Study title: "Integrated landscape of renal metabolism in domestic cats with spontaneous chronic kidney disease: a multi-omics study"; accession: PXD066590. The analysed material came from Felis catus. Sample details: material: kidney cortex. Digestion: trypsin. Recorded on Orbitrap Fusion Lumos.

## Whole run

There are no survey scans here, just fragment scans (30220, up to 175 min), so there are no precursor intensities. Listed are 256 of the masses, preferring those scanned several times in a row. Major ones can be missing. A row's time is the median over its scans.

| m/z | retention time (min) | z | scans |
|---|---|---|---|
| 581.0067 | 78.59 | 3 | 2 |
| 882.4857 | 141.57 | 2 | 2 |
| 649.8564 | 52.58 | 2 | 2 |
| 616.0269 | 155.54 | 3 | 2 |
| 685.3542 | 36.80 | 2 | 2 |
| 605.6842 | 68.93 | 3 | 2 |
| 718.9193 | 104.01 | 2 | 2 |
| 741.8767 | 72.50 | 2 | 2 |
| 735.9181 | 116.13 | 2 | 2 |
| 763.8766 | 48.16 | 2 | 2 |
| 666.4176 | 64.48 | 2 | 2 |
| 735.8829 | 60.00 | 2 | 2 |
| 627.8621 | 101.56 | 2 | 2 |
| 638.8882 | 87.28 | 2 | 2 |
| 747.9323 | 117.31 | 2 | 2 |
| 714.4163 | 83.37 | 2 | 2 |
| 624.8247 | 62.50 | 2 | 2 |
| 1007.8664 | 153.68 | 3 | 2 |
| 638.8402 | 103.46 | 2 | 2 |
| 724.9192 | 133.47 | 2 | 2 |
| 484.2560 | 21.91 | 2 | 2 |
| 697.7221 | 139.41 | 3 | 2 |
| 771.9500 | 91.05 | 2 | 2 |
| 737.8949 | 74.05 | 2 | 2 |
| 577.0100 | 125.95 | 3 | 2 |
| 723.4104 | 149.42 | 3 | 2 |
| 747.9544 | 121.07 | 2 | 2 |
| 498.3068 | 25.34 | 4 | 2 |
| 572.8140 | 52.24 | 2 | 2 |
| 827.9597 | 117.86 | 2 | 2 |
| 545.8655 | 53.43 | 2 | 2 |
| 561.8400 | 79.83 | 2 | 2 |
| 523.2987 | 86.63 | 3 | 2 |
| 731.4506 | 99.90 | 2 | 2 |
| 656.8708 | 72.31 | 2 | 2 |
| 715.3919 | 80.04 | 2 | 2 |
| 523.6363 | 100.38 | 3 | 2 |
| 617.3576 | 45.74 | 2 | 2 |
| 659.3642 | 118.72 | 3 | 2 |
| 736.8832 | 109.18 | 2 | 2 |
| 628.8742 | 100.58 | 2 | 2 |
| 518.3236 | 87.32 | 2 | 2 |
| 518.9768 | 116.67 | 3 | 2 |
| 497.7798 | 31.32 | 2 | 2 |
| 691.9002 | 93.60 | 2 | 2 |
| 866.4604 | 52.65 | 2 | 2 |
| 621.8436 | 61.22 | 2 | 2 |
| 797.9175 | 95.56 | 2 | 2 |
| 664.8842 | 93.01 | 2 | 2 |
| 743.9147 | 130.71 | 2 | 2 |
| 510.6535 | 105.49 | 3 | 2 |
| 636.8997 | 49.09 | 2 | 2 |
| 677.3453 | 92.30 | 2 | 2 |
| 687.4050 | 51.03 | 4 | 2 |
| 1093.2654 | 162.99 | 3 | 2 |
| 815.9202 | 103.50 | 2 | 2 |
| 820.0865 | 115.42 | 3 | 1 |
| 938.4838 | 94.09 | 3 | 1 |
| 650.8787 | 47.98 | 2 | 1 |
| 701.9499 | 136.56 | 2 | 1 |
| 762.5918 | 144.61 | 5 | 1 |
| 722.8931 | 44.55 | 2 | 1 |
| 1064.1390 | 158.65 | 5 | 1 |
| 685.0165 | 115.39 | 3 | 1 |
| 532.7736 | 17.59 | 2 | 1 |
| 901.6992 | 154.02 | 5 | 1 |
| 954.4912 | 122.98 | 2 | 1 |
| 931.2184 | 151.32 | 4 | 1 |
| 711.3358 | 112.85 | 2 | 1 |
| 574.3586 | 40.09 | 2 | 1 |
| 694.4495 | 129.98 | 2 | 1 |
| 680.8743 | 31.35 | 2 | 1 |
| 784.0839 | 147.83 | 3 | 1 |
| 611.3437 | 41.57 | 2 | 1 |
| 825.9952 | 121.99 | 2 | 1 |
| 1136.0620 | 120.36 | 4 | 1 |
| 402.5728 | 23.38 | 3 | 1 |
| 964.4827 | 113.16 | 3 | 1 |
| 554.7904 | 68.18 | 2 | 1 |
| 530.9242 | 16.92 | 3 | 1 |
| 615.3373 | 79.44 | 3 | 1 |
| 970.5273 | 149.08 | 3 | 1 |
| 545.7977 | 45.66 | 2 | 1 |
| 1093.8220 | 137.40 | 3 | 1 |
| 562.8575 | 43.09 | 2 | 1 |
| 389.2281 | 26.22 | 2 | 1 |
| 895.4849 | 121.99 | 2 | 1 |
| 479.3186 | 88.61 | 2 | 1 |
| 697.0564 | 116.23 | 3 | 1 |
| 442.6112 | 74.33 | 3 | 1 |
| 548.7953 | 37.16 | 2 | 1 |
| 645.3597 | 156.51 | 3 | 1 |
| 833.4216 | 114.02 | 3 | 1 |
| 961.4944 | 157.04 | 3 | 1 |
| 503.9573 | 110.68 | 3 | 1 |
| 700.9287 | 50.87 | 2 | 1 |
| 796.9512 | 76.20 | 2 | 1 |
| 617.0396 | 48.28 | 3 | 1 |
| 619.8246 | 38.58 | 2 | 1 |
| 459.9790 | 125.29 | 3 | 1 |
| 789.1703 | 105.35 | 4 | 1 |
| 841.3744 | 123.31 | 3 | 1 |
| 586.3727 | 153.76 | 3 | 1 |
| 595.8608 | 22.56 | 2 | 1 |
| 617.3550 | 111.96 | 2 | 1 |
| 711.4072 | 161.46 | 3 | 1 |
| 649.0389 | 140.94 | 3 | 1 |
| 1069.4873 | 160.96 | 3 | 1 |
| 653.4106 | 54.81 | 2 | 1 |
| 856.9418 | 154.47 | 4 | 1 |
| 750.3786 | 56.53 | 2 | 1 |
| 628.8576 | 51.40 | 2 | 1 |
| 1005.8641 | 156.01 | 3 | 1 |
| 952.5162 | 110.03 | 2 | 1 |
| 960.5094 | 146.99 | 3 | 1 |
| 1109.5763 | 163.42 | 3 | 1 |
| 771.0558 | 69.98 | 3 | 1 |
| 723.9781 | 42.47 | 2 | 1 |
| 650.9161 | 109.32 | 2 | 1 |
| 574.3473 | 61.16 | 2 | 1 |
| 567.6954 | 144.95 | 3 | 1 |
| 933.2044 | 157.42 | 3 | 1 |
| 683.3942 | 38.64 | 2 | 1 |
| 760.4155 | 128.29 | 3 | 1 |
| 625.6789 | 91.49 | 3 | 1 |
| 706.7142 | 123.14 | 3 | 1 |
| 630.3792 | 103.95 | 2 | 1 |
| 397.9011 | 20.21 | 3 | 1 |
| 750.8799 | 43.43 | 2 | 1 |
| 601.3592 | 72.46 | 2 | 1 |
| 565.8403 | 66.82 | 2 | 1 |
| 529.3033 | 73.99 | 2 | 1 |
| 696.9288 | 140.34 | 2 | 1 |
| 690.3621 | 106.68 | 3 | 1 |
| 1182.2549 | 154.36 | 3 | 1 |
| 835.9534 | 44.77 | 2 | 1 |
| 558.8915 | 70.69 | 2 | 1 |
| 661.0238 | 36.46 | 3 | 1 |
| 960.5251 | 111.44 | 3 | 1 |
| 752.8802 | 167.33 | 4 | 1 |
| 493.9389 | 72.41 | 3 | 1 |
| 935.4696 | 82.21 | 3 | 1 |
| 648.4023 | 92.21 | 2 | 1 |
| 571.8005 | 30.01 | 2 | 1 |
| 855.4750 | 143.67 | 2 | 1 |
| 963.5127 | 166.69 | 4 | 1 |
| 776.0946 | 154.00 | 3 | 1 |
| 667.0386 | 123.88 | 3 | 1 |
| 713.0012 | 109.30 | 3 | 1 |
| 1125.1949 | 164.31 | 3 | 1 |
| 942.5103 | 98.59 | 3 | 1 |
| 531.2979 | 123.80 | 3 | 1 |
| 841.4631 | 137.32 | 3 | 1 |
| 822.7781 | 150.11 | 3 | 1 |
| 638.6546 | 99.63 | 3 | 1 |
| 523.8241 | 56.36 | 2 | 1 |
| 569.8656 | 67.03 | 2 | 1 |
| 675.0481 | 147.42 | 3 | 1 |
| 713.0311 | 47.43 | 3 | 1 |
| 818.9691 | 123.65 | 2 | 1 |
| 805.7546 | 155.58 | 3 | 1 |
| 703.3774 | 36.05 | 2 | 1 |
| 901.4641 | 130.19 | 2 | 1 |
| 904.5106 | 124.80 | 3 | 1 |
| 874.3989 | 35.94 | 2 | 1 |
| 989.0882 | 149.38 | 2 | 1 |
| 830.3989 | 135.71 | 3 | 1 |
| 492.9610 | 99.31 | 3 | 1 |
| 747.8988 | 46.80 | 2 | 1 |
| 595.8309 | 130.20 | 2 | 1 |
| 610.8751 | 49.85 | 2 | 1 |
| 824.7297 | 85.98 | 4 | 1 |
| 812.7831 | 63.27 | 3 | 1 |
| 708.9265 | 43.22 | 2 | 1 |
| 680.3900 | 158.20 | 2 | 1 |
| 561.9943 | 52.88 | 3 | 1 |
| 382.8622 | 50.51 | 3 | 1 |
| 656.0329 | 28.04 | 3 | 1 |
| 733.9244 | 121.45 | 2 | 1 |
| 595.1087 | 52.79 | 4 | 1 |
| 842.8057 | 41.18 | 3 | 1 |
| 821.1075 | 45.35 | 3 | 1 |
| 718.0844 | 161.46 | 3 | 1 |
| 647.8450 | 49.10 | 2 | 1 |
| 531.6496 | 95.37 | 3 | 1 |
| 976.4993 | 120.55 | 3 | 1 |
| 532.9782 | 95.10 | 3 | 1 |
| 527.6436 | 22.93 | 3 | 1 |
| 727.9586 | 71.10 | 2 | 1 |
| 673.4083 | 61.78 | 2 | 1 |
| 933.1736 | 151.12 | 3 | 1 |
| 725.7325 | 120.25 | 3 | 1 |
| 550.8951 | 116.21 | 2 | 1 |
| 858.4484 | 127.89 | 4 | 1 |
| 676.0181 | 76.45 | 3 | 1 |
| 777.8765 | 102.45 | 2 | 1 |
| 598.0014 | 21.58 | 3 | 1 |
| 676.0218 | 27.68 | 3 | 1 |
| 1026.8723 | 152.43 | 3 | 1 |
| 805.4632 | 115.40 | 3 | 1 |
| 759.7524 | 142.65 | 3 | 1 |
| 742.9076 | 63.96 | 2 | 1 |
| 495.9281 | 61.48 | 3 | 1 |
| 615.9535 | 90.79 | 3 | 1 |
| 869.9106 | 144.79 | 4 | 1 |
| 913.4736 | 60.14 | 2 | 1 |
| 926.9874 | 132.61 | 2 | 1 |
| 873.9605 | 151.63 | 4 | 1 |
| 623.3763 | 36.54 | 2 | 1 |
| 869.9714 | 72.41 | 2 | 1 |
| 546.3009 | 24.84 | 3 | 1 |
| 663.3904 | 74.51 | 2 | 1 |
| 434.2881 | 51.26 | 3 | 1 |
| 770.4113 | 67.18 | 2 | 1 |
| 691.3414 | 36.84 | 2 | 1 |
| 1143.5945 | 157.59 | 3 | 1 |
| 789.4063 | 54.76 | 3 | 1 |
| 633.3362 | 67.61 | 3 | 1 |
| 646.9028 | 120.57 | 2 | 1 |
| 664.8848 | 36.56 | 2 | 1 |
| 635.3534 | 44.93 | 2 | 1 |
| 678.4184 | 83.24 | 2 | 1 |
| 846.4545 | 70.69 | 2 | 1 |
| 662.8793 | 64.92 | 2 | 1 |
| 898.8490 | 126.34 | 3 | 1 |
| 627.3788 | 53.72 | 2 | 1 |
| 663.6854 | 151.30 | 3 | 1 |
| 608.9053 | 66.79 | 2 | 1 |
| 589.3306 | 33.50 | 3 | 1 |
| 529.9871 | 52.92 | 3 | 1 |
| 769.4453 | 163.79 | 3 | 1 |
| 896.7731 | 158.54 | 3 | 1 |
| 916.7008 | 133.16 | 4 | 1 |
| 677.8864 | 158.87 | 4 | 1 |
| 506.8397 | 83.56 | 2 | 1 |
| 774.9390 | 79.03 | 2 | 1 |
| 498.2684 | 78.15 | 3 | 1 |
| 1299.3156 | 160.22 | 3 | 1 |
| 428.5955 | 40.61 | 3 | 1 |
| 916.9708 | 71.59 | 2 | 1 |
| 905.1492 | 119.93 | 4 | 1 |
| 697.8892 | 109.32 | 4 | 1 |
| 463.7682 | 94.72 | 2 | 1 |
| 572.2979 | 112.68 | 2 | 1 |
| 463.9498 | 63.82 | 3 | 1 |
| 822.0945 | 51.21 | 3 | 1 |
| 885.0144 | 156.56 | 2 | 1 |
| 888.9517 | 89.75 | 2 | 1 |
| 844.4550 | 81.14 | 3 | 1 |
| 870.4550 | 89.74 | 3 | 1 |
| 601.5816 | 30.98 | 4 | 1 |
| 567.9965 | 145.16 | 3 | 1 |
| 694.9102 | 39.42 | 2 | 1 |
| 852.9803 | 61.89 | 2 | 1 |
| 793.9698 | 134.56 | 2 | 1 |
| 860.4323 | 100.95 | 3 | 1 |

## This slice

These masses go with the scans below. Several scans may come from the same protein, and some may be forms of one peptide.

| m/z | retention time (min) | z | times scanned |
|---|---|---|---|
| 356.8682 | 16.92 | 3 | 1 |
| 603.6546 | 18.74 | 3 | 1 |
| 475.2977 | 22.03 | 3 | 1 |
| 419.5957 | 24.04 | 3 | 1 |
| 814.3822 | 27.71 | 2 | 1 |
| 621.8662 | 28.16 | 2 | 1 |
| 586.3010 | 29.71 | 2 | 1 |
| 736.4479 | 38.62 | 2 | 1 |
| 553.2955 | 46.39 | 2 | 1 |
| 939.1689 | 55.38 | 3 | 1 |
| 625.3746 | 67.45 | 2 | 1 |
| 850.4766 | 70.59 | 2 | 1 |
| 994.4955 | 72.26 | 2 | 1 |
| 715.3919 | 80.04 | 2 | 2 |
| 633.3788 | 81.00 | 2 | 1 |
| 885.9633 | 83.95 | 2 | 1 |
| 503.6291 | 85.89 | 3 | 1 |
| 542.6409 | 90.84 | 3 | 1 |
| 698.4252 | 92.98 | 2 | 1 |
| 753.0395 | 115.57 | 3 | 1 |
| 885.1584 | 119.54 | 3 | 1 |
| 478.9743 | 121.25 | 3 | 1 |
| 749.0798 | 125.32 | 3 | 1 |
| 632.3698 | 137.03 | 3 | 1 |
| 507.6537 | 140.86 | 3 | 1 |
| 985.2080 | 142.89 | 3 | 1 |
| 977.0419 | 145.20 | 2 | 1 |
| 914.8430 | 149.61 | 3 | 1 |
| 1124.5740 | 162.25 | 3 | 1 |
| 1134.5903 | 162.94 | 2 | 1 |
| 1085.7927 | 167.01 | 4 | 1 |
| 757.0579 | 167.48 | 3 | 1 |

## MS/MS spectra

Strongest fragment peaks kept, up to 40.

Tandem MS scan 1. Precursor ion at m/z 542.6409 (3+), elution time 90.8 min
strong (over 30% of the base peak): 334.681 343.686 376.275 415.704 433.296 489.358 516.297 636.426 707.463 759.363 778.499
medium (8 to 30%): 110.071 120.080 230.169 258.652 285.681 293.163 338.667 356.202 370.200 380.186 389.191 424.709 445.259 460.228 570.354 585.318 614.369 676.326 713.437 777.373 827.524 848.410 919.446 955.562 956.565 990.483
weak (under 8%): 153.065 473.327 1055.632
Proposed sequence: [+229.1629]-SAGAC[+57.0215]TAAAFLK[+229.1629] (confidence 0.99)
Protein: Cytosol aminopeptidase (LAP3, A0ABI7ZFA4)
Peak labels: 120.080 immonium F; 230.169 intact tag; 376.275 y1; 445.259 b3; 489.358 y2; 516.297 b4; 636.426 y3; 676.326 b5; 707.463 y4; 759.363 b6-H2O; 777.373 b6; 778.499 y5; 848.410 b7; 919.446 b8; 990.483 b9
Probable second peptide in the scan: [+229.1629]-VLGDVIEVHGK[+229.1629] (3+), giving 433.296 y2; 570.354 y3; 614.369 b4; 713.437 b5; 955.562 b7

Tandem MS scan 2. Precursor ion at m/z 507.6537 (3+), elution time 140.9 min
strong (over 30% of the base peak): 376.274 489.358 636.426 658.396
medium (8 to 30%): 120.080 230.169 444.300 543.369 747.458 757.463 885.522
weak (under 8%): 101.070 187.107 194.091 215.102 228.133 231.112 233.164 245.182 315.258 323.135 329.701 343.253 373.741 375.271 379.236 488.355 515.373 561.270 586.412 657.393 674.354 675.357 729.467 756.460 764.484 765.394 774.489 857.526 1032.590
Proposed sequence: [+229.1629]-LTVDVQFLK[+229.1629] (confidence 0.99)
Protein: N-acylethanolamine-hydrolyzing acid amidase (NAAA, A0ABI7X3P4)
Peak labels: 101.070 immonium Q; 120.080 immonium F; 187.107 int VD-CO; 215.102 int VD; 228.133 int VQ; 230.169 intact tag; 245.182 y2^2+; 315.258 a1; 343.253 b1; 376.274 y1; 444.300 b2; 489.358 y2; 515.373 a3; 543.369 b3; 636.426 y3; 658.396 b4; 729.467 a5; 747.458 y4-NH3; 757.463 b5; 764.484 y4; 857.526 a6; 885.522 b6; 1032.590 b7

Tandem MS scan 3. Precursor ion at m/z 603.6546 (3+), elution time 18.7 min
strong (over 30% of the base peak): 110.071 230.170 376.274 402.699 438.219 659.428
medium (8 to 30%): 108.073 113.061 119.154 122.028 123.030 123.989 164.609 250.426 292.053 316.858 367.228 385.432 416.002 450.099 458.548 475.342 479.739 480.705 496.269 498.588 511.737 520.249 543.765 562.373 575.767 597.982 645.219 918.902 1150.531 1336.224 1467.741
Proposed sequence: [+229.1629]-EHHGNAM[+15.9949]QPSVK[+229.1629] (confidence 0.95)
Protein: Fibronectin type-III domain-containing protein (PHYHIPL, A0ABI7XZC2)
Peak labels: 110.071 immonium H; 230.170 intact tag; 376.274 y1; 402.699 b5^2+; 438.219 b6^2+; 475.342 y2; 496.269 b2; 511.737 b7^2+; 562.373 y3; 575.767 b8^2+; 597.982 parent-NH3^3+; 659.428 y4; 1150.531 b8

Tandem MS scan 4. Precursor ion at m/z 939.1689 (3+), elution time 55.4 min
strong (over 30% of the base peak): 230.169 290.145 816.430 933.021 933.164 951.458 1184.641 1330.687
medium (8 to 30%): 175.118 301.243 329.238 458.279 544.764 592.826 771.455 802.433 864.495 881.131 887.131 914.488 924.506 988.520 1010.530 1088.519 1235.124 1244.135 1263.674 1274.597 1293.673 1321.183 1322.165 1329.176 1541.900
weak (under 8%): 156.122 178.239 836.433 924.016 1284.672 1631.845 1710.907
Proposed sequence: [+229.1629]-VETNYDHWK[+229.1629]PVPEK[+229.1629]DDR (confidence 0.99)
Protein: N-acylethanolamine-hydrolyzing acid amidase (NAAA, A0ABI7X3P4)
Peak labels: 175.118 y1; 230.169 intact tag; 290.145 y2; 301.243 a1; 329.238 b1; 458.279 b2; 544.764 b7^2+; 592.826 y8^2+; 771.455 y9^2+; 816.430 b9^2+; 836.433 b5; 864.495 y10^2+; 914.488 b11^2+; 924.016 y11-H2O^2+; 924.506 y11-NH3^2+; 933.021 y11^2+; 933.164 parent-H2O^3+; 951.458 b6; 988.520 y6; 1088.519 b7; 1184.641 y8; 1235.124 y16-H2O^2+; 1244.135 y16^2+; 1263.674 b15^2+; 1274.597 b8; 1321.183 b16^2+; 1541.900 y9; 1631.845 b9; 1710.907 b10-H2O

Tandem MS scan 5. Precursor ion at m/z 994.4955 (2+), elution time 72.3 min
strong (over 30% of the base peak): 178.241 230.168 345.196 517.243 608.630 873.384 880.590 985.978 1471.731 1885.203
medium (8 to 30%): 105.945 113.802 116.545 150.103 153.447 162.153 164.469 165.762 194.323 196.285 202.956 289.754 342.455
Proposed sequence: [+229.1629]-DGDNNQAQQLAVLC[+57.0215]GR (confidence 0.60)
Protein: Cubilin (CUBN, A0ABI7YTC7), if the peptide is right
Peak labels: 230.168 intact tag; 345.196 b1; 517.243 b3; 873.384 b6; 985.978 parent-NH3^2+; 1471.731 y13

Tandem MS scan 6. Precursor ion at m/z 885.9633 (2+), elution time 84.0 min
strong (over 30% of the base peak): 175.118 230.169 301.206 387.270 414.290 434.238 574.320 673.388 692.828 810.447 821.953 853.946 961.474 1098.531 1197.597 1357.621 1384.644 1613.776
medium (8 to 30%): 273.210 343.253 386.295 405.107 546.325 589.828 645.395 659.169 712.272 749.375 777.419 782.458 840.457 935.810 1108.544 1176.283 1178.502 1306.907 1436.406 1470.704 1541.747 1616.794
Proposed sequence: [+229.1629]-ALC[+57.0215]VHGIC[+57.0215]EDLVR (confidence 0.99)
Protein: Cubilin (CUBN, A0ABI7YTC7)
Peak labels: 175.118 y1; 230.169 intact tag; 273.210 a1; 301.206 b1; 386.295 a2; 387.270 y3; 405.107 int C[+57.0215]ED; 414.290 b2; 434.238 b6^2+; 546.325 a3; 574.320 b3; 645.395 a4; 673.388 b4; 692.828 b10^2+; 749.375 b11^2+; 810.447 b5; 961.474 y8; 1098.531 y9; 1197.597 y10; 1357.621 y11; 1384.644 b10; 1470.704 y12

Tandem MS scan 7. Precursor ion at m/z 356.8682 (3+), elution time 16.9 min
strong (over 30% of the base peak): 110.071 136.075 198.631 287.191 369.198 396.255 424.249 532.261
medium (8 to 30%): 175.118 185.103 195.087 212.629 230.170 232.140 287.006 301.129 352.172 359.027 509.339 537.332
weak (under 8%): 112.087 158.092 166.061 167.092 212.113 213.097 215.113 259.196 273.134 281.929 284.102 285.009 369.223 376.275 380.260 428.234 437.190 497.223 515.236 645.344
Proposed sequence: [+229.1629]-GHIYHGR (confidence 0.99)
Protein: N-acylethanolamine-hydrolyzing acid amidase (NAAA, A0ABI7X3P4)
Peak labels: 110.071 immonium H; 112.087 immonium R-NH3; 136.075 immonium Y; 158.092 y1-NH3; 167.092 int HG-CO; 175.118 y1; 185.103 y3^2+; 195.087 int HG; 212.629 b2^2+; 215.113 y2-NH3; 230.170 intact tag; 232.140 y2; 259.196 a1; 273.134 int YH-CO; 287.191 b1; 301.129 int YH; 352.172 y3-NH3; 369.198 y3; 396.255 a2; 424.249 b2; 509.339 a3; 515.236 y4-NH3; 532.261 y4; 537.332 b3; 645.344 y5

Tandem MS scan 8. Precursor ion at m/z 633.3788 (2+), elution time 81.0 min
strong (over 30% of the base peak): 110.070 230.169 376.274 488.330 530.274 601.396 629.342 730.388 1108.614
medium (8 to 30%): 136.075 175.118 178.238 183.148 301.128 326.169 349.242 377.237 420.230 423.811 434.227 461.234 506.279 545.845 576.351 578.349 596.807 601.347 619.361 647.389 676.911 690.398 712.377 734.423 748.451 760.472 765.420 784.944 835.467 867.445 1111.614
Proposed sequence: [+229.1629]-FEIAAEK[+229.1629] (confidence 0.99)
Protein: Fibronectin type-III domain-containing protein (PHYHIPL, A0ABI7XZC2)
Peak labels: 230.169 intact tag; 349.242 a1; 376.274 y1; 377.237 b1; 506.279 b2; 576.351 y3; 601.347 b3-H2O; 619.361 b3; 647.389 y4; 690.398 b4; 760.472 y5

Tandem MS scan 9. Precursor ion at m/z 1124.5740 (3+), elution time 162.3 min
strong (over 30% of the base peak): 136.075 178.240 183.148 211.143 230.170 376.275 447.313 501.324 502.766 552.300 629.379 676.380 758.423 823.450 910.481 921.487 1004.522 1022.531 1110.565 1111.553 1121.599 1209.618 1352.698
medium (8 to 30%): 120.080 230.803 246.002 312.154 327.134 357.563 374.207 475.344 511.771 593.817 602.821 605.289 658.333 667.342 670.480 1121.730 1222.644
Proposed sequence: [+229.1629]-TAVQEYTVTEFQPLYYVAESFNDAK[+229.1629] (confidence 0.99)
Protein: phenylalanine 4-monooxygenase (PAH, A0ABI7Y1B0)
Peak labels: 120.080 immonium F; 136.075 immonium Y; 183.148 int PL-CO; 211.143 int PL; 230.170 intact tag; 327.134 int YY; 374.207 int PLY; 376.275 y1; 447.313 y2; 501.324 b3; 629.379 b4; 676.380 y4; 758.423 b5; 823.450 y5; 910.481 y6; 921.487 b6; 1004.522 b7-H2O; 1022.531 b7; 1110.565 y8; 1121.599 b8; 1209.618 y9; 1222.644 b9

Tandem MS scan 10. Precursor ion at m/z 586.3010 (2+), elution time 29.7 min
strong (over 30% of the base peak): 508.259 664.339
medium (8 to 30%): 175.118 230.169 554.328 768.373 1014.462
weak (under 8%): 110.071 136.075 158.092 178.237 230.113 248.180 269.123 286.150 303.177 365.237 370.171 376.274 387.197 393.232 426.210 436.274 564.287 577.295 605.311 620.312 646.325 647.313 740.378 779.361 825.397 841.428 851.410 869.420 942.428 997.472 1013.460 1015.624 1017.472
Proposed sequence: [+229.1629]-YDPYTQR (confidence 0.99)
Protein: phenylalanine 4-monooxygenase (PAH, A0ABI7Y1B0)
Peak labels: 136.075 immonium Y; 158.092 y1-NH3; 175.118 y1; 230.113 int TQ; 230.169 intact tag; 286.150 y2-NH3; 303.177 y2; 365.237 a1; 387.197 y3-NH3; 393.232 b1; 508.259 b2; 577.295 parent-H2O^2+; 605.311 b3; 646.325 y5-H2O; 647.313 y5-NH3; 664.339 y5; 740.378 a4; 768.373 b4; 779.361 y6; 841.428 a5; 851.410 b5-H2O; 869.420 b5; 997.472 b6

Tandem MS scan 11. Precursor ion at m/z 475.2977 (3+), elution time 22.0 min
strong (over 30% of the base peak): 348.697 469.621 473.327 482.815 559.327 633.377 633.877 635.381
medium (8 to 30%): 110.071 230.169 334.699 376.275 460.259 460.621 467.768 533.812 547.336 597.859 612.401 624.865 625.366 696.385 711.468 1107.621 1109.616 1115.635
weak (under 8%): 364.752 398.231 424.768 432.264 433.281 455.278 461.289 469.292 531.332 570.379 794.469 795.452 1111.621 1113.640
Proposed sequence: [+229.1629]-TEVHVRPK[+229.1629] (confidence 0.99)
Protein: Cytosol aminopeptidase (LAP3, A0ABI7ZFA4)
Peak labels: 110.071 immonium H; 230.169 intact tag; 348.697 b4^2+; 364.752 y4^2+; 376.275 y1; 398.231 b5^2+; 424.768 y5-NH3^2+; 432.264 a2; 433.281 y5^2+; 460.259 b2; 467.768 b6-NH3^2+; 469.292 parent-H2O^3+; 469.621 parent-NH3^3+; 473.327 y2; 482.815 y6^2+; 531.332 a3; 547.336 y7^2+; 559.327 b3; 612.401 y3-NH3; 696.385 b4; 711.468 y4-NH3; 795.452 b5

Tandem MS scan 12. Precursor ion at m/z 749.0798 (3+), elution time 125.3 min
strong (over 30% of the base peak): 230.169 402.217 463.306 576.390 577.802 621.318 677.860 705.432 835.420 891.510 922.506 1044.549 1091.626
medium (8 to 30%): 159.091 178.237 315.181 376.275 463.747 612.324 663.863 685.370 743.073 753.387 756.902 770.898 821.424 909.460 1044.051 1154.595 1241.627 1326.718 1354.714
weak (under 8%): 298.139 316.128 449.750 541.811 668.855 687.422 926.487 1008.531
Proposed sequence: [+229.1629]-GDARPAEIDSLWEISK[+229.1629] (confidence 0.99)
Protein: NADH dehydrogenase [ubiquinone] flavoprotein 1, mitochondrial (NDUFV1, A0ABI7YUI9)
Peak labels: 159.091 immonium W; 230.169 intact tag; 298.139 int PAE; 315.181 b4^2+; 316.128 int WE; 376.275 y1; 402.217 b2; 463.306 y2; 463.747 b7^2+; 576.390 y3; 577.802 b9^2+; 612.324 b4-NH3; 621.318 b10^2+; 668.855 b11-H2O^2+; 677.860 b11^2+; 687.422 y4-H2O; 705.432 y4; 743.073 parent-H2O^3+; 770.898 b12^2+; 835.420 b13^2+; 891.510 y5; 909.460 b7-NH3; 922.506 y14^2+; 926.487 b7; 1091.626 y7; 1154.595 b9; 1241.627 b10; 1326.718 a11; 1354.714 b11

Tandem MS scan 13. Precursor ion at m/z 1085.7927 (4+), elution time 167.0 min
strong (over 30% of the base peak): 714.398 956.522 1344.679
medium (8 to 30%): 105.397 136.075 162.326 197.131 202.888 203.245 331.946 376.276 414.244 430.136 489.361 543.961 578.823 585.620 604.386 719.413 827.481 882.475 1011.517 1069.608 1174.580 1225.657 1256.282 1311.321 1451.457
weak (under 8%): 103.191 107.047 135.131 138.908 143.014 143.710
Proposed sequence: [+229.1629]-QIQDLEISSVEVDPC[+57.0215]GDAQAAAEGAVLGLYEYDDLK[+229.1629] (confidence 0.90)
Protein: Cytosol aminopeptidase (LAP3, A0ABI7ZFA4)
Peak labels: 136.075 immonium Y; 376.276 y1; 430.136 int DPC[+57.0215]G; 489.361 y2; 604.386 y3; 714.398 b4; 719.413 y4; 827.481 b5; 882.475 y5; 956.522 b6; 1011.517 y6; 1069.608 b7; 1174.580 y7; 1225.657 b9-H2O; 1344.679 y9

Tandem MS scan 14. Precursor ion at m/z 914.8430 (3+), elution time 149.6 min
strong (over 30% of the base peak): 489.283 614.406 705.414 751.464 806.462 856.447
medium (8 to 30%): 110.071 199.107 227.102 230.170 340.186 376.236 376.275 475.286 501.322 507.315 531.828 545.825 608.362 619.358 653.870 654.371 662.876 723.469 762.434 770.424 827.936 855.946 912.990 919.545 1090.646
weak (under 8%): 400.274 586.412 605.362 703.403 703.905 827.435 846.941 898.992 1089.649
Proposed sequence: [+229.1629]-GITLHPELFSVDN[+0.9840]GLLTPTMK[+229.1629] (confidence 0.90)
Protein: Long-chain-fatty-acid--CoA ligase (ACSL1, A0ABI7X0L3)
Peak labels: 110.071 immonium H; 199.107 int TP; 227.102 int PE; 230.170 intact tag; 340.186 int PEL; 376.236 b5^2+; 376.275 y1; 400.274 b2; 489.283 b7^2+; 501.322 b3; 507.315 y2; 545.825 b8^2+; 586.412 a4; 608.362 y3; 614.406 b4; 619.358 b9^2+; 653.870 b10-H2O^2+; 654.371 b10-H2O^2+ M+1; 662.876 b10^2+; 703.403 b11-H2O^2+; 703.905 b11-H2O^2+ M+1; 705.414 y4; 723.469 a5; 751.464 b5; 806.462 y5; 827.435 b13^2+; 846.941 b14-H2O^2+; 855.946 b14^2+; 919.545 y6; 1089.649 y8; 1090.646 b8

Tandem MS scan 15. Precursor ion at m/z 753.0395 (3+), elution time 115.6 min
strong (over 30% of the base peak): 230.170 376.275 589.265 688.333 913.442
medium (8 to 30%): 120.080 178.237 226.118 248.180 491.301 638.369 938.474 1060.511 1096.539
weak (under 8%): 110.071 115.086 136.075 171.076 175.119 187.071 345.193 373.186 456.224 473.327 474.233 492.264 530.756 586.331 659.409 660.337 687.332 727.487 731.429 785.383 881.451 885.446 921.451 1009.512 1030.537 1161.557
Proposed sequence: [+229.1629]-EDDVPQFTSAGENFDK[+229.1629] (confidence 0.99)
Protein: Cytosol aminopeptidase (LAP3, A0ABI7ZFA4)
Peak labels: 120.080 immonium F; 187.071 int GE; 226.118 int PQ; 230.170 intact tag; 373.186 int PQF; 376.275 y1; 456.224 b2-H2O; 474.233 b2; 491.301 y2; 589.265 b3; 638.369 y3; 660.337 a4; 688.333 b4; 785.383 b5; 881.451 y5; 885.446 a6; 913.442 b6; 921.451 y6-NH3; 938.474 y6; 1009.512 y7; 1060.511 b7; 1096.539 y8; 1161.557 b8

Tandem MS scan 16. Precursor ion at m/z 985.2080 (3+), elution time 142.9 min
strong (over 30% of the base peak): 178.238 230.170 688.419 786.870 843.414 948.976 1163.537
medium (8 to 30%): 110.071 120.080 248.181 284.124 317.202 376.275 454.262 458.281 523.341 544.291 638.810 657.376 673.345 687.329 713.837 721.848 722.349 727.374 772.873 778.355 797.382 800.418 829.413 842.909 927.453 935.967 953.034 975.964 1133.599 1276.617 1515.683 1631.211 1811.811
Proposed sequence: [+229.1629]-AQDIFEDDIFATEAIK[+229.1629]PSQK[+229.1629] (confidence 0.90)
Protein: FAM21/CAPZIP domain-containing protein (LOC101096765, A0ABI7WTT3)
Peak labels: 120.080 immonium F; 230.170 intact tag; 376.275 y1; 523.341 y5^2+; 544.291 b3; 657.376 b4; 688.419 y4; 1133.599 b16^2+; 1163.537 b8; 1276.617 b9

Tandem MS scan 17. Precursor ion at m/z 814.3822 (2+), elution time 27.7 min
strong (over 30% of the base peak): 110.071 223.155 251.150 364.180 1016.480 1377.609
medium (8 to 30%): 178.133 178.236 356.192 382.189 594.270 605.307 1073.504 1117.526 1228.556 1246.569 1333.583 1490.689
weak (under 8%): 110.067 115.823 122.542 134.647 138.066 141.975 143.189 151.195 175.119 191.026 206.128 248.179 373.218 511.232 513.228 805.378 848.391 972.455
Proposed sequence: HLMETPANEMTPTR (confidence 0.99)
Protein: Cytosol aminopeptidase (LAP3, A0ABI7ZFA4)
Peak labels: 110.071 immonium H; 175.119 y1; 223.155 a2; 251.150 b2; 356.192 y3-NH3; 364.180 b3-H2O; 373.218 y3; 382.189 b3; 511.232 b4; 594.270 b5-H2O; 605.307 y5; 805.378 parent-H2O^2+; 848.391 y7; 1016.480 y9; 1117.526 y10; 1228.556 y11-H2O; 1246.569 y11; 1377.609 y12; 1490.689 y13

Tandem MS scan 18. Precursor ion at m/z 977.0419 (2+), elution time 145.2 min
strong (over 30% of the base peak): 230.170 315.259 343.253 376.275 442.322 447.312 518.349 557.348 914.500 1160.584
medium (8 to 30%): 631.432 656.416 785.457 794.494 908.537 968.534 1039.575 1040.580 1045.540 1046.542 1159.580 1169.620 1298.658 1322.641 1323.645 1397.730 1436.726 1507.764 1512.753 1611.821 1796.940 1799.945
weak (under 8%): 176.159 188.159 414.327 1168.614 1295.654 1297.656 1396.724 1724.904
Proposed sequence: [+229.1629]-LVDVEEMNYLAAK[+229.1629] (confidence 0.99)
Protein: Long-chain-fatty-acid--CoA ligase (ACSL1, A0ABI7X0L3)
Peak labels: 230.170 intact tag; 315.259 a1; 343.253 b1; 376.275 y1; 414.327 a2; 442.322 b2; 447.312 y2; 518.349 y3; 557.348 b3; 631.432 y4; 656.416 b4; 785.457 b5; 794.494 y5; 908.537 y6; 914.500 b6; 968.534 parent-NH3^2+; 1039.575 y7; 1040.580 y7 M+1; 1045.540 b7; 1046.542 b7 M+1; 1159.580 b8; 1168.614 y8; 1297.656 y9; 1322.641 b9; 1396.724 y10

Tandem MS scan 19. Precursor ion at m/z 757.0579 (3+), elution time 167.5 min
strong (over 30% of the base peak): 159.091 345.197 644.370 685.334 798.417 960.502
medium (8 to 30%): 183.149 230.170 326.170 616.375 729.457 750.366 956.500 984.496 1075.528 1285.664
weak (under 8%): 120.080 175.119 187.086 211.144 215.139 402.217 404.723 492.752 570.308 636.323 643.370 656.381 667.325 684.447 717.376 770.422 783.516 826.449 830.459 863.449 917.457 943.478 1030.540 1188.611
Proposed sequence: [+229.1629]-N[+0.9840]GPADIWPLDPLNGAWFR (confidence 0.99)
Protein: N-acylethanolamine-hydrolyzing acid amidase (NAAA, A0ABI7X3P4)
Peak labels: 120.080 immonium F; 159.091 immonium W; 175.119 y1; 183.149 int PL-CO; 211.144 int PL; 230.170 intact tag; 326.170 int PLD; 345.197 b1; 402.217 b2; 570.308 b4; 636.323 y5; 667.325 b5-H2O; 685.334 b5; 750.366 y6; 770.422 a6; 798.417 b6; 863.449 y7; 943.478 y8-NH3; 956.500 a7; 960.502 y8; 984.496 b7; 1075.528 y9; 1188.611 y10; 1285.664 y11

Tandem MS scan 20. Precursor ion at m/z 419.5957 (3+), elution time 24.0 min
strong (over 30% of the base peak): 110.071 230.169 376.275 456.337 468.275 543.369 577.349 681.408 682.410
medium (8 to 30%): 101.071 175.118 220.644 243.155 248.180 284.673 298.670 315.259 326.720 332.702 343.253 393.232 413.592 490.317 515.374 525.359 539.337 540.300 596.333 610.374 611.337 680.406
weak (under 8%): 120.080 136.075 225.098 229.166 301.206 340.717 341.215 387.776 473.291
Proposed sequence: [+229.1629]-IISHSNK[+229.1629] (confidence 0.99)
Protein: Cubilin (CUBN, A0ABI7YTC7)
Peak labels: 110.071 immonium H; 225.098 int SH; 230.169 intact tag; 315.259 a1; 340.717 b4^2+; 343.253 b1; 376.275 y1; 413.592 parent-H2O^3+; 456.337 b2; 473.291 y2-NH3; 490.317 y2; 515.374 a3; 525.359 b3-H2O; 543.369 b3; 577.349 y3

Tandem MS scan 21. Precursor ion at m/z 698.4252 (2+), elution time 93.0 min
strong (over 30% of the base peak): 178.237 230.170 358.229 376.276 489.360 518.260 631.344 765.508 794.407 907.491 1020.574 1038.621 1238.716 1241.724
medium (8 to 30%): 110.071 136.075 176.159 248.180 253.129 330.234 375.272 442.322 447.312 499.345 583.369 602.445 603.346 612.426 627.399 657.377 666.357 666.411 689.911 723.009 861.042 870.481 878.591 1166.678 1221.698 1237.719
Proposed sequence: [+229.1629]-QC[+57.0215]IYIIK[+229.1629] (confidence 0.99)
Protein: Cubilin (CUBN, A0ABI7YTC7)
Peak labels: 136.075 immonium Y; 230.170 intact tag; 330.234 a1; 358.229 b1; 376.276 y1; 489.360 y2; 518.260 b2; 602.445 y3; 603.346 a3; 631.344 b3; 689.911 parent-NH3^2+; 765.508 y4; 794.407 b4; 878.591 y5; 907.491 b5; 1020.574 b6; 1038.621 y6

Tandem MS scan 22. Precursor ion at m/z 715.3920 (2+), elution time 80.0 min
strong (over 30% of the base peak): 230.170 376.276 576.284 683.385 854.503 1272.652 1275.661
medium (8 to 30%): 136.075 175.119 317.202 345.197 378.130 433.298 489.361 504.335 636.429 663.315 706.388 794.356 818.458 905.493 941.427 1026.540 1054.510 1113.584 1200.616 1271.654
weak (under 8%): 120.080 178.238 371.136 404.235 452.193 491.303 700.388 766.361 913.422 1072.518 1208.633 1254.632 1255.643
Proposed sequence: [+229.1629]-SSGDSMFLK[+229.1629] (confidence 0.99)
Protein: Cubilin (CUBN, A0ABI7YTC7)
Peak labels: 120.080 immonium F; 230.170 intact tag; 317.202 b1; 376.276 y1; 404.235 b2; 489.361 y2; 576.284 b4; 636.429 y3; 663.315 b5; 706.388 parent-H2O^2+; 766.361 a6; 794.356 b6; 854.503 y5; 941.427 b7; 1054.510 b8; 1113.584 y8

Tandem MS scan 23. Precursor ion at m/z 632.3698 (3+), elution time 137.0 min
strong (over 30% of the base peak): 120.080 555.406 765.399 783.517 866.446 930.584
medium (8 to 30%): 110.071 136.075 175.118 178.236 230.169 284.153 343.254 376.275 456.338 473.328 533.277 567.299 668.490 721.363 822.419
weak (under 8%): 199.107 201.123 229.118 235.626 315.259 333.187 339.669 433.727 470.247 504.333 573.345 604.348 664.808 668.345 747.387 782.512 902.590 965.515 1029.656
Proposed sequence: [+229.1629]-ILVLDFVTPTPHGTR (confidence 0.99)
Protein: Thioredoxin reductase 1, cytoplasmic (TXNRD1, A0ABI7XWG7)
Peak labels: 110.071 immonium H; 120.080 immonium F; 175.118 y1; 199.107 int TP; 201.123 int VT; 229.118 int LD; 230.169 intact tag; 235.626 y4^2+; 284.153 y5^2+; 315.259 a1; 333.187 y3; 343.254 b1; 433.727 y8^2+; 456.338 b2; 470.247 y4; 555.406 b3; 567.299 y5; 668.345 y6; 668.490 b4; 747.387 y7-H2O; 765.399 y7; 783.517 b5; 866.446 y8; 902.590 a6; 930.584 b6; 965.515 y9; 1029.656 b7

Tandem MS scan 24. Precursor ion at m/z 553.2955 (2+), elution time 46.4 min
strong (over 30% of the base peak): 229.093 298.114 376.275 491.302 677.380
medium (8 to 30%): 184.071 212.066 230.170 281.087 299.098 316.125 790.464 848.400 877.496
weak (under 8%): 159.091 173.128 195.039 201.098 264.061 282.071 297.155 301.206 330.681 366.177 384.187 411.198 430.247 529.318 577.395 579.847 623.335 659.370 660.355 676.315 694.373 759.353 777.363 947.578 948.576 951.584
Proposed sequence: NNSLWDK[+229.1629] (confidence 0.99)
Protein: Long-chain-fatty-acid--CoA ligase (ACSL1, A0ABI7X0L3)
Peak labels: 159.091 immonium W; 201.098 a2; 212.066 b2-NH3; 229.093 b2; 230.170 intact tag; 298.114 b3-H2O; 299.098 b3-NH3; 316.125 b3; 376.275 y1; 411.198 b4-H2O; 430.247 y5-H2O^2+; 491.302 y2; 659.370 y3-H2O; 660.355 y3-NH3; 677.380 y3; 790.464 y4; 877.496 y5

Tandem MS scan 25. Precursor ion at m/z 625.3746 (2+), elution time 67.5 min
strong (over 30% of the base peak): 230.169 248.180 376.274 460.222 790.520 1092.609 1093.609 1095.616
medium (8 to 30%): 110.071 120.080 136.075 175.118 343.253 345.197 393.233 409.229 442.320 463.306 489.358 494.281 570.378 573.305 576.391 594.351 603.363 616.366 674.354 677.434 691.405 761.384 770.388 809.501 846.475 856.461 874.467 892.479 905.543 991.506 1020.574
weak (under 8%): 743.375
Proposed sequence: [+229.1629]-DDITSLK[+229.1629] (confidence 0.99)
Protein: Cubilin (CUBN, A0ABI7YTC7)
Peak labels: 230.169 intact tag; 345.197 b1; 376.274 y1; 460.222 b2; 489.358 y2; 573.305 b3; 576.391 y3; 616.366 parent-H2O^2+; 674.354 b4; 677.434 y4; 743.375 b5-H2O; 761.384 b5; 790.520 y5; 846.475 a6; 856.461 b6-H2O; 874.467 b6; 905.543 y6

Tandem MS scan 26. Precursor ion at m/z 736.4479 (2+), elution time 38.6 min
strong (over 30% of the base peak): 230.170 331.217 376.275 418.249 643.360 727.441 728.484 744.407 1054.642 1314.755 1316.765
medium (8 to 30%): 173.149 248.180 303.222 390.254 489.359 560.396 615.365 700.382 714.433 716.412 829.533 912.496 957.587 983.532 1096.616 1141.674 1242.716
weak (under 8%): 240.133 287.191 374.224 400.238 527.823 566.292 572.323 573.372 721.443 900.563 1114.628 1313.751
Proposed sequence: [+229.1629]-TSPGATPAAIK[+229.1629] (confidence 0.99)
Protein: Gelsolin-like domain-containing protein (CAPG, A0ABI7W0S4)
Peak labels: 230.170 intact tag; 240.133 int PAA; 303.222 a1; 331.217 b1; 376.275 y1; 390.254 a2; 400.238 b2-H2O; 418.249 b2; 489.359 y2; 527.823 y9^2+; 560.396 y3; 572.323 b4; 615.365 a5; 643.360 b5; 716.412 a6; 727.441 parent-H2O^2+; 728.484 y5; 744.407 b6; 829.533 y6; 900.563 y7; 912.496 b8; 957.587 y8; 983.532 b9; 1054.642 y9; 1096.616 b10; 1141.674 y10

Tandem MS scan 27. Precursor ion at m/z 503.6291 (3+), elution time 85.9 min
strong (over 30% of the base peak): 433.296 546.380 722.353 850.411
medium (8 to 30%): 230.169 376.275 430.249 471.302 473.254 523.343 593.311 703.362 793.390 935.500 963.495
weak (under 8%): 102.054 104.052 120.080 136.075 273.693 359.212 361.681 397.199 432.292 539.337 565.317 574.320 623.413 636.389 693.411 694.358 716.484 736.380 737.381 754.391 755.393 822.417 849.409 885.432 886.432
Proposed sequence: [+229.1629]-EAYEAGLIGK[+229.1629] (confidence 0.99)
Protein: NADH dehydrogenase [ubiquinone] flavoprotein 1, mitochondrial (NDUFV1, A0ABI7YUI9)
Peak labels: 102.054 immonium E; 136.075 immonium Y; 230.169 intact tag; 273.693 y3^2+; 359.212 b1; 376.275 y1; 430.249 b2; 433.296 y2; 546.380 y3; 565.317 a3; 593.311 b3; 694.358 a4; 716.484 y5; 722.353 b4; 793.390 b5; 822.417 a6; 850.411 b6; 935.500 a7; 963.495 b7

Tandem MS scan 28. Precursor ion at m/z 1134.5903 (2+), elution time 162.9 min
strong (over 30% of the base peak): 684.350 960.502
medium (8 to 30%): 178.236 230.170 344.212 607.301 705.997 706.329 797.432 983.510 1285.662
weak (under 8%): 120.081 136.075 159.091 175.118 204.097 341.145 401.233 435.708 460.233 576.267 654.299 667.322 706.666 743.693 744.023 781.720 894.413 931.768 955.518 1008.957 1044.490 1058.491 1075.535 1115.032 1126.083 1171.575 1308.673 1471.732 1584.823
Compared with scan 19, the neutral mass is about 0.99 Da lighter. Shared peaks include that scan's y1, y8, y9 and y11. Shifted by that mass: that scan's b1 to 344.212, b2 to 401.233, b5 to 684.350, b6 to 797.432, b7 to 983.510.
Proposed sequence: [+229.1629]-NGPADIWPLDPLNGAWFR (confidence 0.90)
Protein: N-acylethanolamine-hydrolyzing acid amidase (NAAA, A0ABI7X3P4)
Peak labels: 120.081 immonium F; 159.091 immonium W; 175.118 y1; 230.170 intact tag; 341.145 int GPAD; 344.212 b1; 401.233 b2; 667.322 b5-NH3; 684.350 b5; 797.432 b6; 955.518 a7; 960.502 y8; 983.510 b7; 1058.491 y9-NH3; 1075.535 y9; 1126.083 parent-NH3^2+; 1171.575 y10-NH3; 1285.662 y11; 1308.673 b10; 1471.732 y12; 1584.823 y13

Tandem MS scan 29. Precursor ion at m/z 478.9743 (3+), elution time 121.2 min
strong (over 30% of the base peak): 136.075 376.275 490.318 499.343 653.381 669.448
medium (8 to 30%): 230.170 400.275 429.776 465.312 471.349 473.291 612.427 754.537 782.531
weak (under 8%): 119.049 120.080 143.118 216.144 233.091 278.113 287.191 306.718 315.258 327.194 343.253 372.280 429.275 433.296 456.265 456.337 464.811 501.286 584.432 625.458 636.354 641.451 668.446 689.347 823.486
Proposed sequence: [+229.1629]-GLVLGIYNK[+229.1629] (confidence 0.99)
Protein: Cytosol aminopeptidase (LAP3, A0ABI7ZFA4)
Peak labels: 136.075 immonium Y; 230.170 intact tag; 278.113 int YN; 287.191 b1; 327.194 y3^2+; 372.280 a2; 376.275 y1; 400.275 b2; 471.349 a3; 490.318 y2; 499.343 b3; 584.432 a4; 612.427 b4; 636.354 y3-NH3; 641.451 a5; 653.381 y3; 669.448 b5; 754.537 a6; 782.531 b6; 823.486 y5

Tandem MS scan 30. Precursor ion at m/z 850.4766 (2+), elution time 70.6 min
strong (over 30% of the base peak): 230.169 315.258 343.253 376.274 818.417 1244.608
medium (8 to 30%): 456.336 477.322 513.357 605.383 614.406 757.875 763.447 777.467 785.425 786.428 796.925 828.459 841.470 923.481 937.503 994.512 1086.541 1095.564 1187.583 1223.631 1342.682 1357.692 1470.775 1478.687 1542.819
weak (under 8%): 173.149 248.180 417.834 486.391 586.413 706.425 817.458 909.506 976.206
Proposed sequence: [+229.1629]-LIGTYC[+57.0215]GTQTK[+229.1629] (confidence 0.99)
Protein: Cubilin (CUBN, A0ABI7YTC7)
Peak labels: 230.169 intact tag; 315.258 a1; 343.253 b1; 376.274 y1; 456.336 b2; 477.322 y2; 513.357 b3; 586.413 a4; 605.383 y3; 614.406 b4; 706.425 y4; 763.447 y5; 777.467 b5; 841.470 parent-H2O^2+; 909.506 a6; 923.481 y6; 937.503 b6; 994.512 b7; 1086.541 y7; 1095.564 b8; 1187.583 y8; 1223.631 b9; 1244.608 y9; 1357.692 y10

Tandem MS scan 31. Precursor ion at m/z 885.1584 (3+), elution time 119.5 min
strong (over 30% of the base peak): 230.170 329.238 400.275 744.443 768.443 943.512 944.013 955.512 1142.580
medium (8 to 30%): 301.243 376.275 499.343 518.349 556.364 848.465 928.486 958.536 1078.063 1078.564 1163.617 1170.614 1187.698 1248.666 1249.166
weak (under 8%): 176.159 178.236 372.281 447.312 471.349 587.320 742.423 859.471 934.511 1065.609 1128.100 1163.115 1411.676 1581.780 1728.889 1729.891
Proposed sequence: [+229.1629]-VAVGPDPSLVYRPDVDPEAAK[+229.1629] (confidence 0.99)
Protein: Inositol oxygenase (MIOX, A0ABI7ZJD1)
Peak labels: 230.170 intact tag; 301.243 a1; 329.238 b1; 372.281 a2; 376.275 y1; 400.275 b2; 447.312 y2; 471.349 a3; 499.343 b3; 518.349 y3; 556.364 b4; 742.423 b12^2+; 744.443 y5; 768.443 b6; 848.465 b14^2+; 859.471 y6; 934.511 b8-H2O; 943.512 y15^2+; 944.013 y15^2+ M+1; 955.512 b16^2+; 958.536 y7; 1065.609 b9; 1078.063 y18^2+; 1078.564 y18^2+ M+1; 1163.115 y20^2+; 1170.614 y9

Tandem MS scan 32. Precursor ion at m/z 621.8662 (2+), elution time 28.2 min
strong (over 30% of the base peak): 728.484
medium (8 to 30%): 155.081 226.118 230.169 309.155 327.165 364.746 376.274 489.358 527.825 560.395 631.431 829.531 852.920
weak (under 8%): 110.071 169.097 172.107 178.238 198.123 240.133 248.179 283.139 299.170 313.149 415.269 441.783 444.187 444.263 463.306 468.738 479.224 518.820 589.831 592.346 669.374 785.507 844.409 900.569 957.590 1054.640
Compared with scan 26, this peptide measures about 229.16 Da lighter. Shared peaks include that scan's y2, y3, y5, y6, y7, y8, y9 and y9^2+.
Proposed sequence: TSPGATPAAIK[+229.1629] (confidence 0.99)
Protein: Gelsolin-like domain-containing protein (CAPG, A0ABI7W0S4)
Peak labels: 155.081 int PG; 169.097 int PA; 226.118 int PGA; 230.169 intact tag; 240.133 int PAA; 313.149 int SPGA; 327.165 int PGAT; 364.746 y5^2+; 376.274 y1; 415.269 y6^2+; 441.783 y7-H2O^2+; 489.358 y2; 518.820 y9-H2O^2+; 527.825 y9^2+; 560.395 y3; 631.431 y4; 728.484 y5; 829.531 y6; 900.569 y7; 957.590 y8; 1054.640 y9

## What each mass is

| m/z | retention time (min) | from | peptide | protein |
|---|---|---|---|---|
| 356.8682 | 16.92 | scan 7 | [+229.1629]-GHIYHGR | NAAA |
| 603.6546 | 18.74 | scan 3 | [+229.1629]-EHHGNAM[+15.9949]QPSVK[+229.1629] | PHYHIPL |
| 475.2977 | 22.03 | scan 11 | [+229.1629]-TEVHVRPK[+229.1629] | LAP3 |
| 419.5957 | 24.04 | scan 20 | [+229.1629]-IISHSNK[+229.1629] | CUBN |
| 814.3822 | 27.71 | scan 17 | HLMETPANEMTPTR | LAP3 |
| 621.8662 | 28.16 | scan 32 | TSPGATPAAIK[+229.1629] | CAPG |
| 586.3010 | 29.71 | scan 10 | [+229.1629]-YDPYTQR | PAH |
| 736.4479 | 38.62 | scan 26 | [+229.1629]-TSPGATPAAIK[+229.1629] | CAPG |
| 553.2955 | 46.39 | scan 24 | NNSLWDK[+229.1629] | ACSL1 |
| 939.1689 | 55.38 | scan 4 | [+229.1629]-VETNYDHWK[+229.1629]PVPEK[+229.1629]DDR | NAAA |
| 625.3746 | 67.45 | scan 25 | [+229.1629]-DDITSLK[+229.1629] | CUBN |
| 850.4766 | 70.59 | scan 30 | [+229.1629]-LIGTYC[+57.0215]GTQTK[+229.1629] | CUBN |
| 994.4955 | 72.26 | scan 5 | [+229.1629]-DGDNNQAQQLAVLC[+57.0215]GR (uncertain) | CUBN, if the peptide is right |
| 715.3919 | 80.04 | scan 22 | [+229.1629]-SSGDSMFLK[+229.1629] | CUBN |
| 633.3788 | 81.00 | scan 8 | [+229.1629]-FEIAAEK[+229.1629] | PHYHIPL |
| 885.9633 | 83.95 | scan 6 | [+229.1629]-ALC[+57.0215]VHGIC[+57.0215]EDLVR | CUBN |
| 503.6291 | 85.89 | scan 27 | [+229.1629]-EAYEAGLIGK[+229.1629] | NDUFV1 |
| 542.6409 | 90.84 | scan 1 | [+229.1629]-SAGAC[+57.0215]TAAAFLK[+229.1629] | LAP3 |
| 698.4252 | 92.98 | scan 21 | [+229.1629]-QC[+57.0215]IYIIK[+229.1629] | CUBN |
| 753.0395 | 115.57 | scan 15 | [+229.1629]-EDDVPQFTSAGENFDK[+229.1629] | LAP3 |
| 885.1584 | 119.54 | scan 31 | [+229.1629]-VAVGPDPSLVYRPDVDPEAAK[+229.1629] | MIOX |
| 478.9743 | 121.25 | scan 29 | [+229.1629]-GLVLGIYNK[+229.1629] | LAP3 |
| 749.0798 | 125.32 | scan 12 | [+229.1629]-GDARPAEIDSLWEISK[+229.1629] | NDUFV1 |
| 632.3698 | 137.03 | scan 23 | [+229.1629]-ILVLDFVTPTPHGTR | TXNRD1 |
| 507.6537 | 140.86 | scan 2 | [+229.1629]-LTVDVQFLK[+229.1629] | NAAA |
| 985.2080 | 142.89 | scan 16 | [+229.1629]-AQDIFEDDIFATEAIK[+229.1629]PSQK[+229.1629] | FAM21/CAPZIP domain-containing protein (A0ABI7WTT3) |
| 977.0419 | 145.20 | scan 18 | [+229.1629]-LVDVEEMNYLAAK[+229.1629] | ACSL1 |
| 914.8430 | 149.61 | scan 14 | [+229.1629]-GITLHPELFSVDN[+0.9840]GLLTPTMK[+229.1629] | ACSL1 |
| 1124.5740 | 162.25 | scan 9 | [+229.1629]-TAVQEYTVTEFQPLYYVAESFNDAK[+229.1629] | PAH |
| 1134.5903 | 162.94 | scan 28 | [+229.1629]-NGPADIWPLDPLNGAWFR | NAAA |
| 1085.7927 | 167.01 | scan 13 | [+229.1629]-QIQDLEISSVEVDPC[+57.0215]GDAQAAAEGAVLGLYEYDDLK[+229.1629] | LAP3 |
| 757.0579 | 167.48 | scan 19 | [+229.1629]-N[+0.9840]GPADIWPLDPLNGAWFR | NAAA |

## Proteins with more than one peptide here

- Scans 1, 11, 13, 15, 17 and 29: 6 peptides of Cytosol aminopeptidase (LAP3, A0ABI7ZFA4). These scans cover residues 35-43, 46-61, 131-166, 201-214, 230-237 and 458-469 of its 519 residues.
- Scans 2, 4, 7, 19 and 28: 4 peptides of N-acylethanolamine-hydrolyzing acid amidase (NAAA, A0ABI7X3P4). These scans cover residues 135-141, 154-162 and 265-299 of its 357 residues.
- Scans 3 and 8: 2 peptides of Fibronectin type-III domain-containing protein (PHYHIPL, A0ABI7XZC2). These scans cover residues 200-211 and 252-258 of its 376 residues.
- Scans 6, 20, 21, 22, 25 and 30: 6 peptides of Cubilin (CUBN, A0ABI7YTC7). These scans cover residues 87-93, 220-232, 729-735, 1129-1135, 1247-1255 and 1919-1929 of its 3620 residues. Scan 5 may belong here too.
- Scans 9 and 10: 2 peptides of phenylalanine 4-monooxygenase (PAH, A0ABI7Y1B0). These scans cover residues 379-403 and 421-427 of its 459 residues.
- Scans 12 and 27: 2 peptides of NADH dehydrogenase [ubiquinone] flavoprotein 1, mitochondrial (NDUFV1, A0ABI7YUI9). These scans cover residues 175-184 and 402-417 of its 464 residues.
- Scans 14, 18 and 24: 3 peptides of Long-chain-fatty-acid--CoA ligase (ACSL1, A0ABI7X0L3). These scans cover residues 408-414, 491-503 and 655-675 of its 698 residues.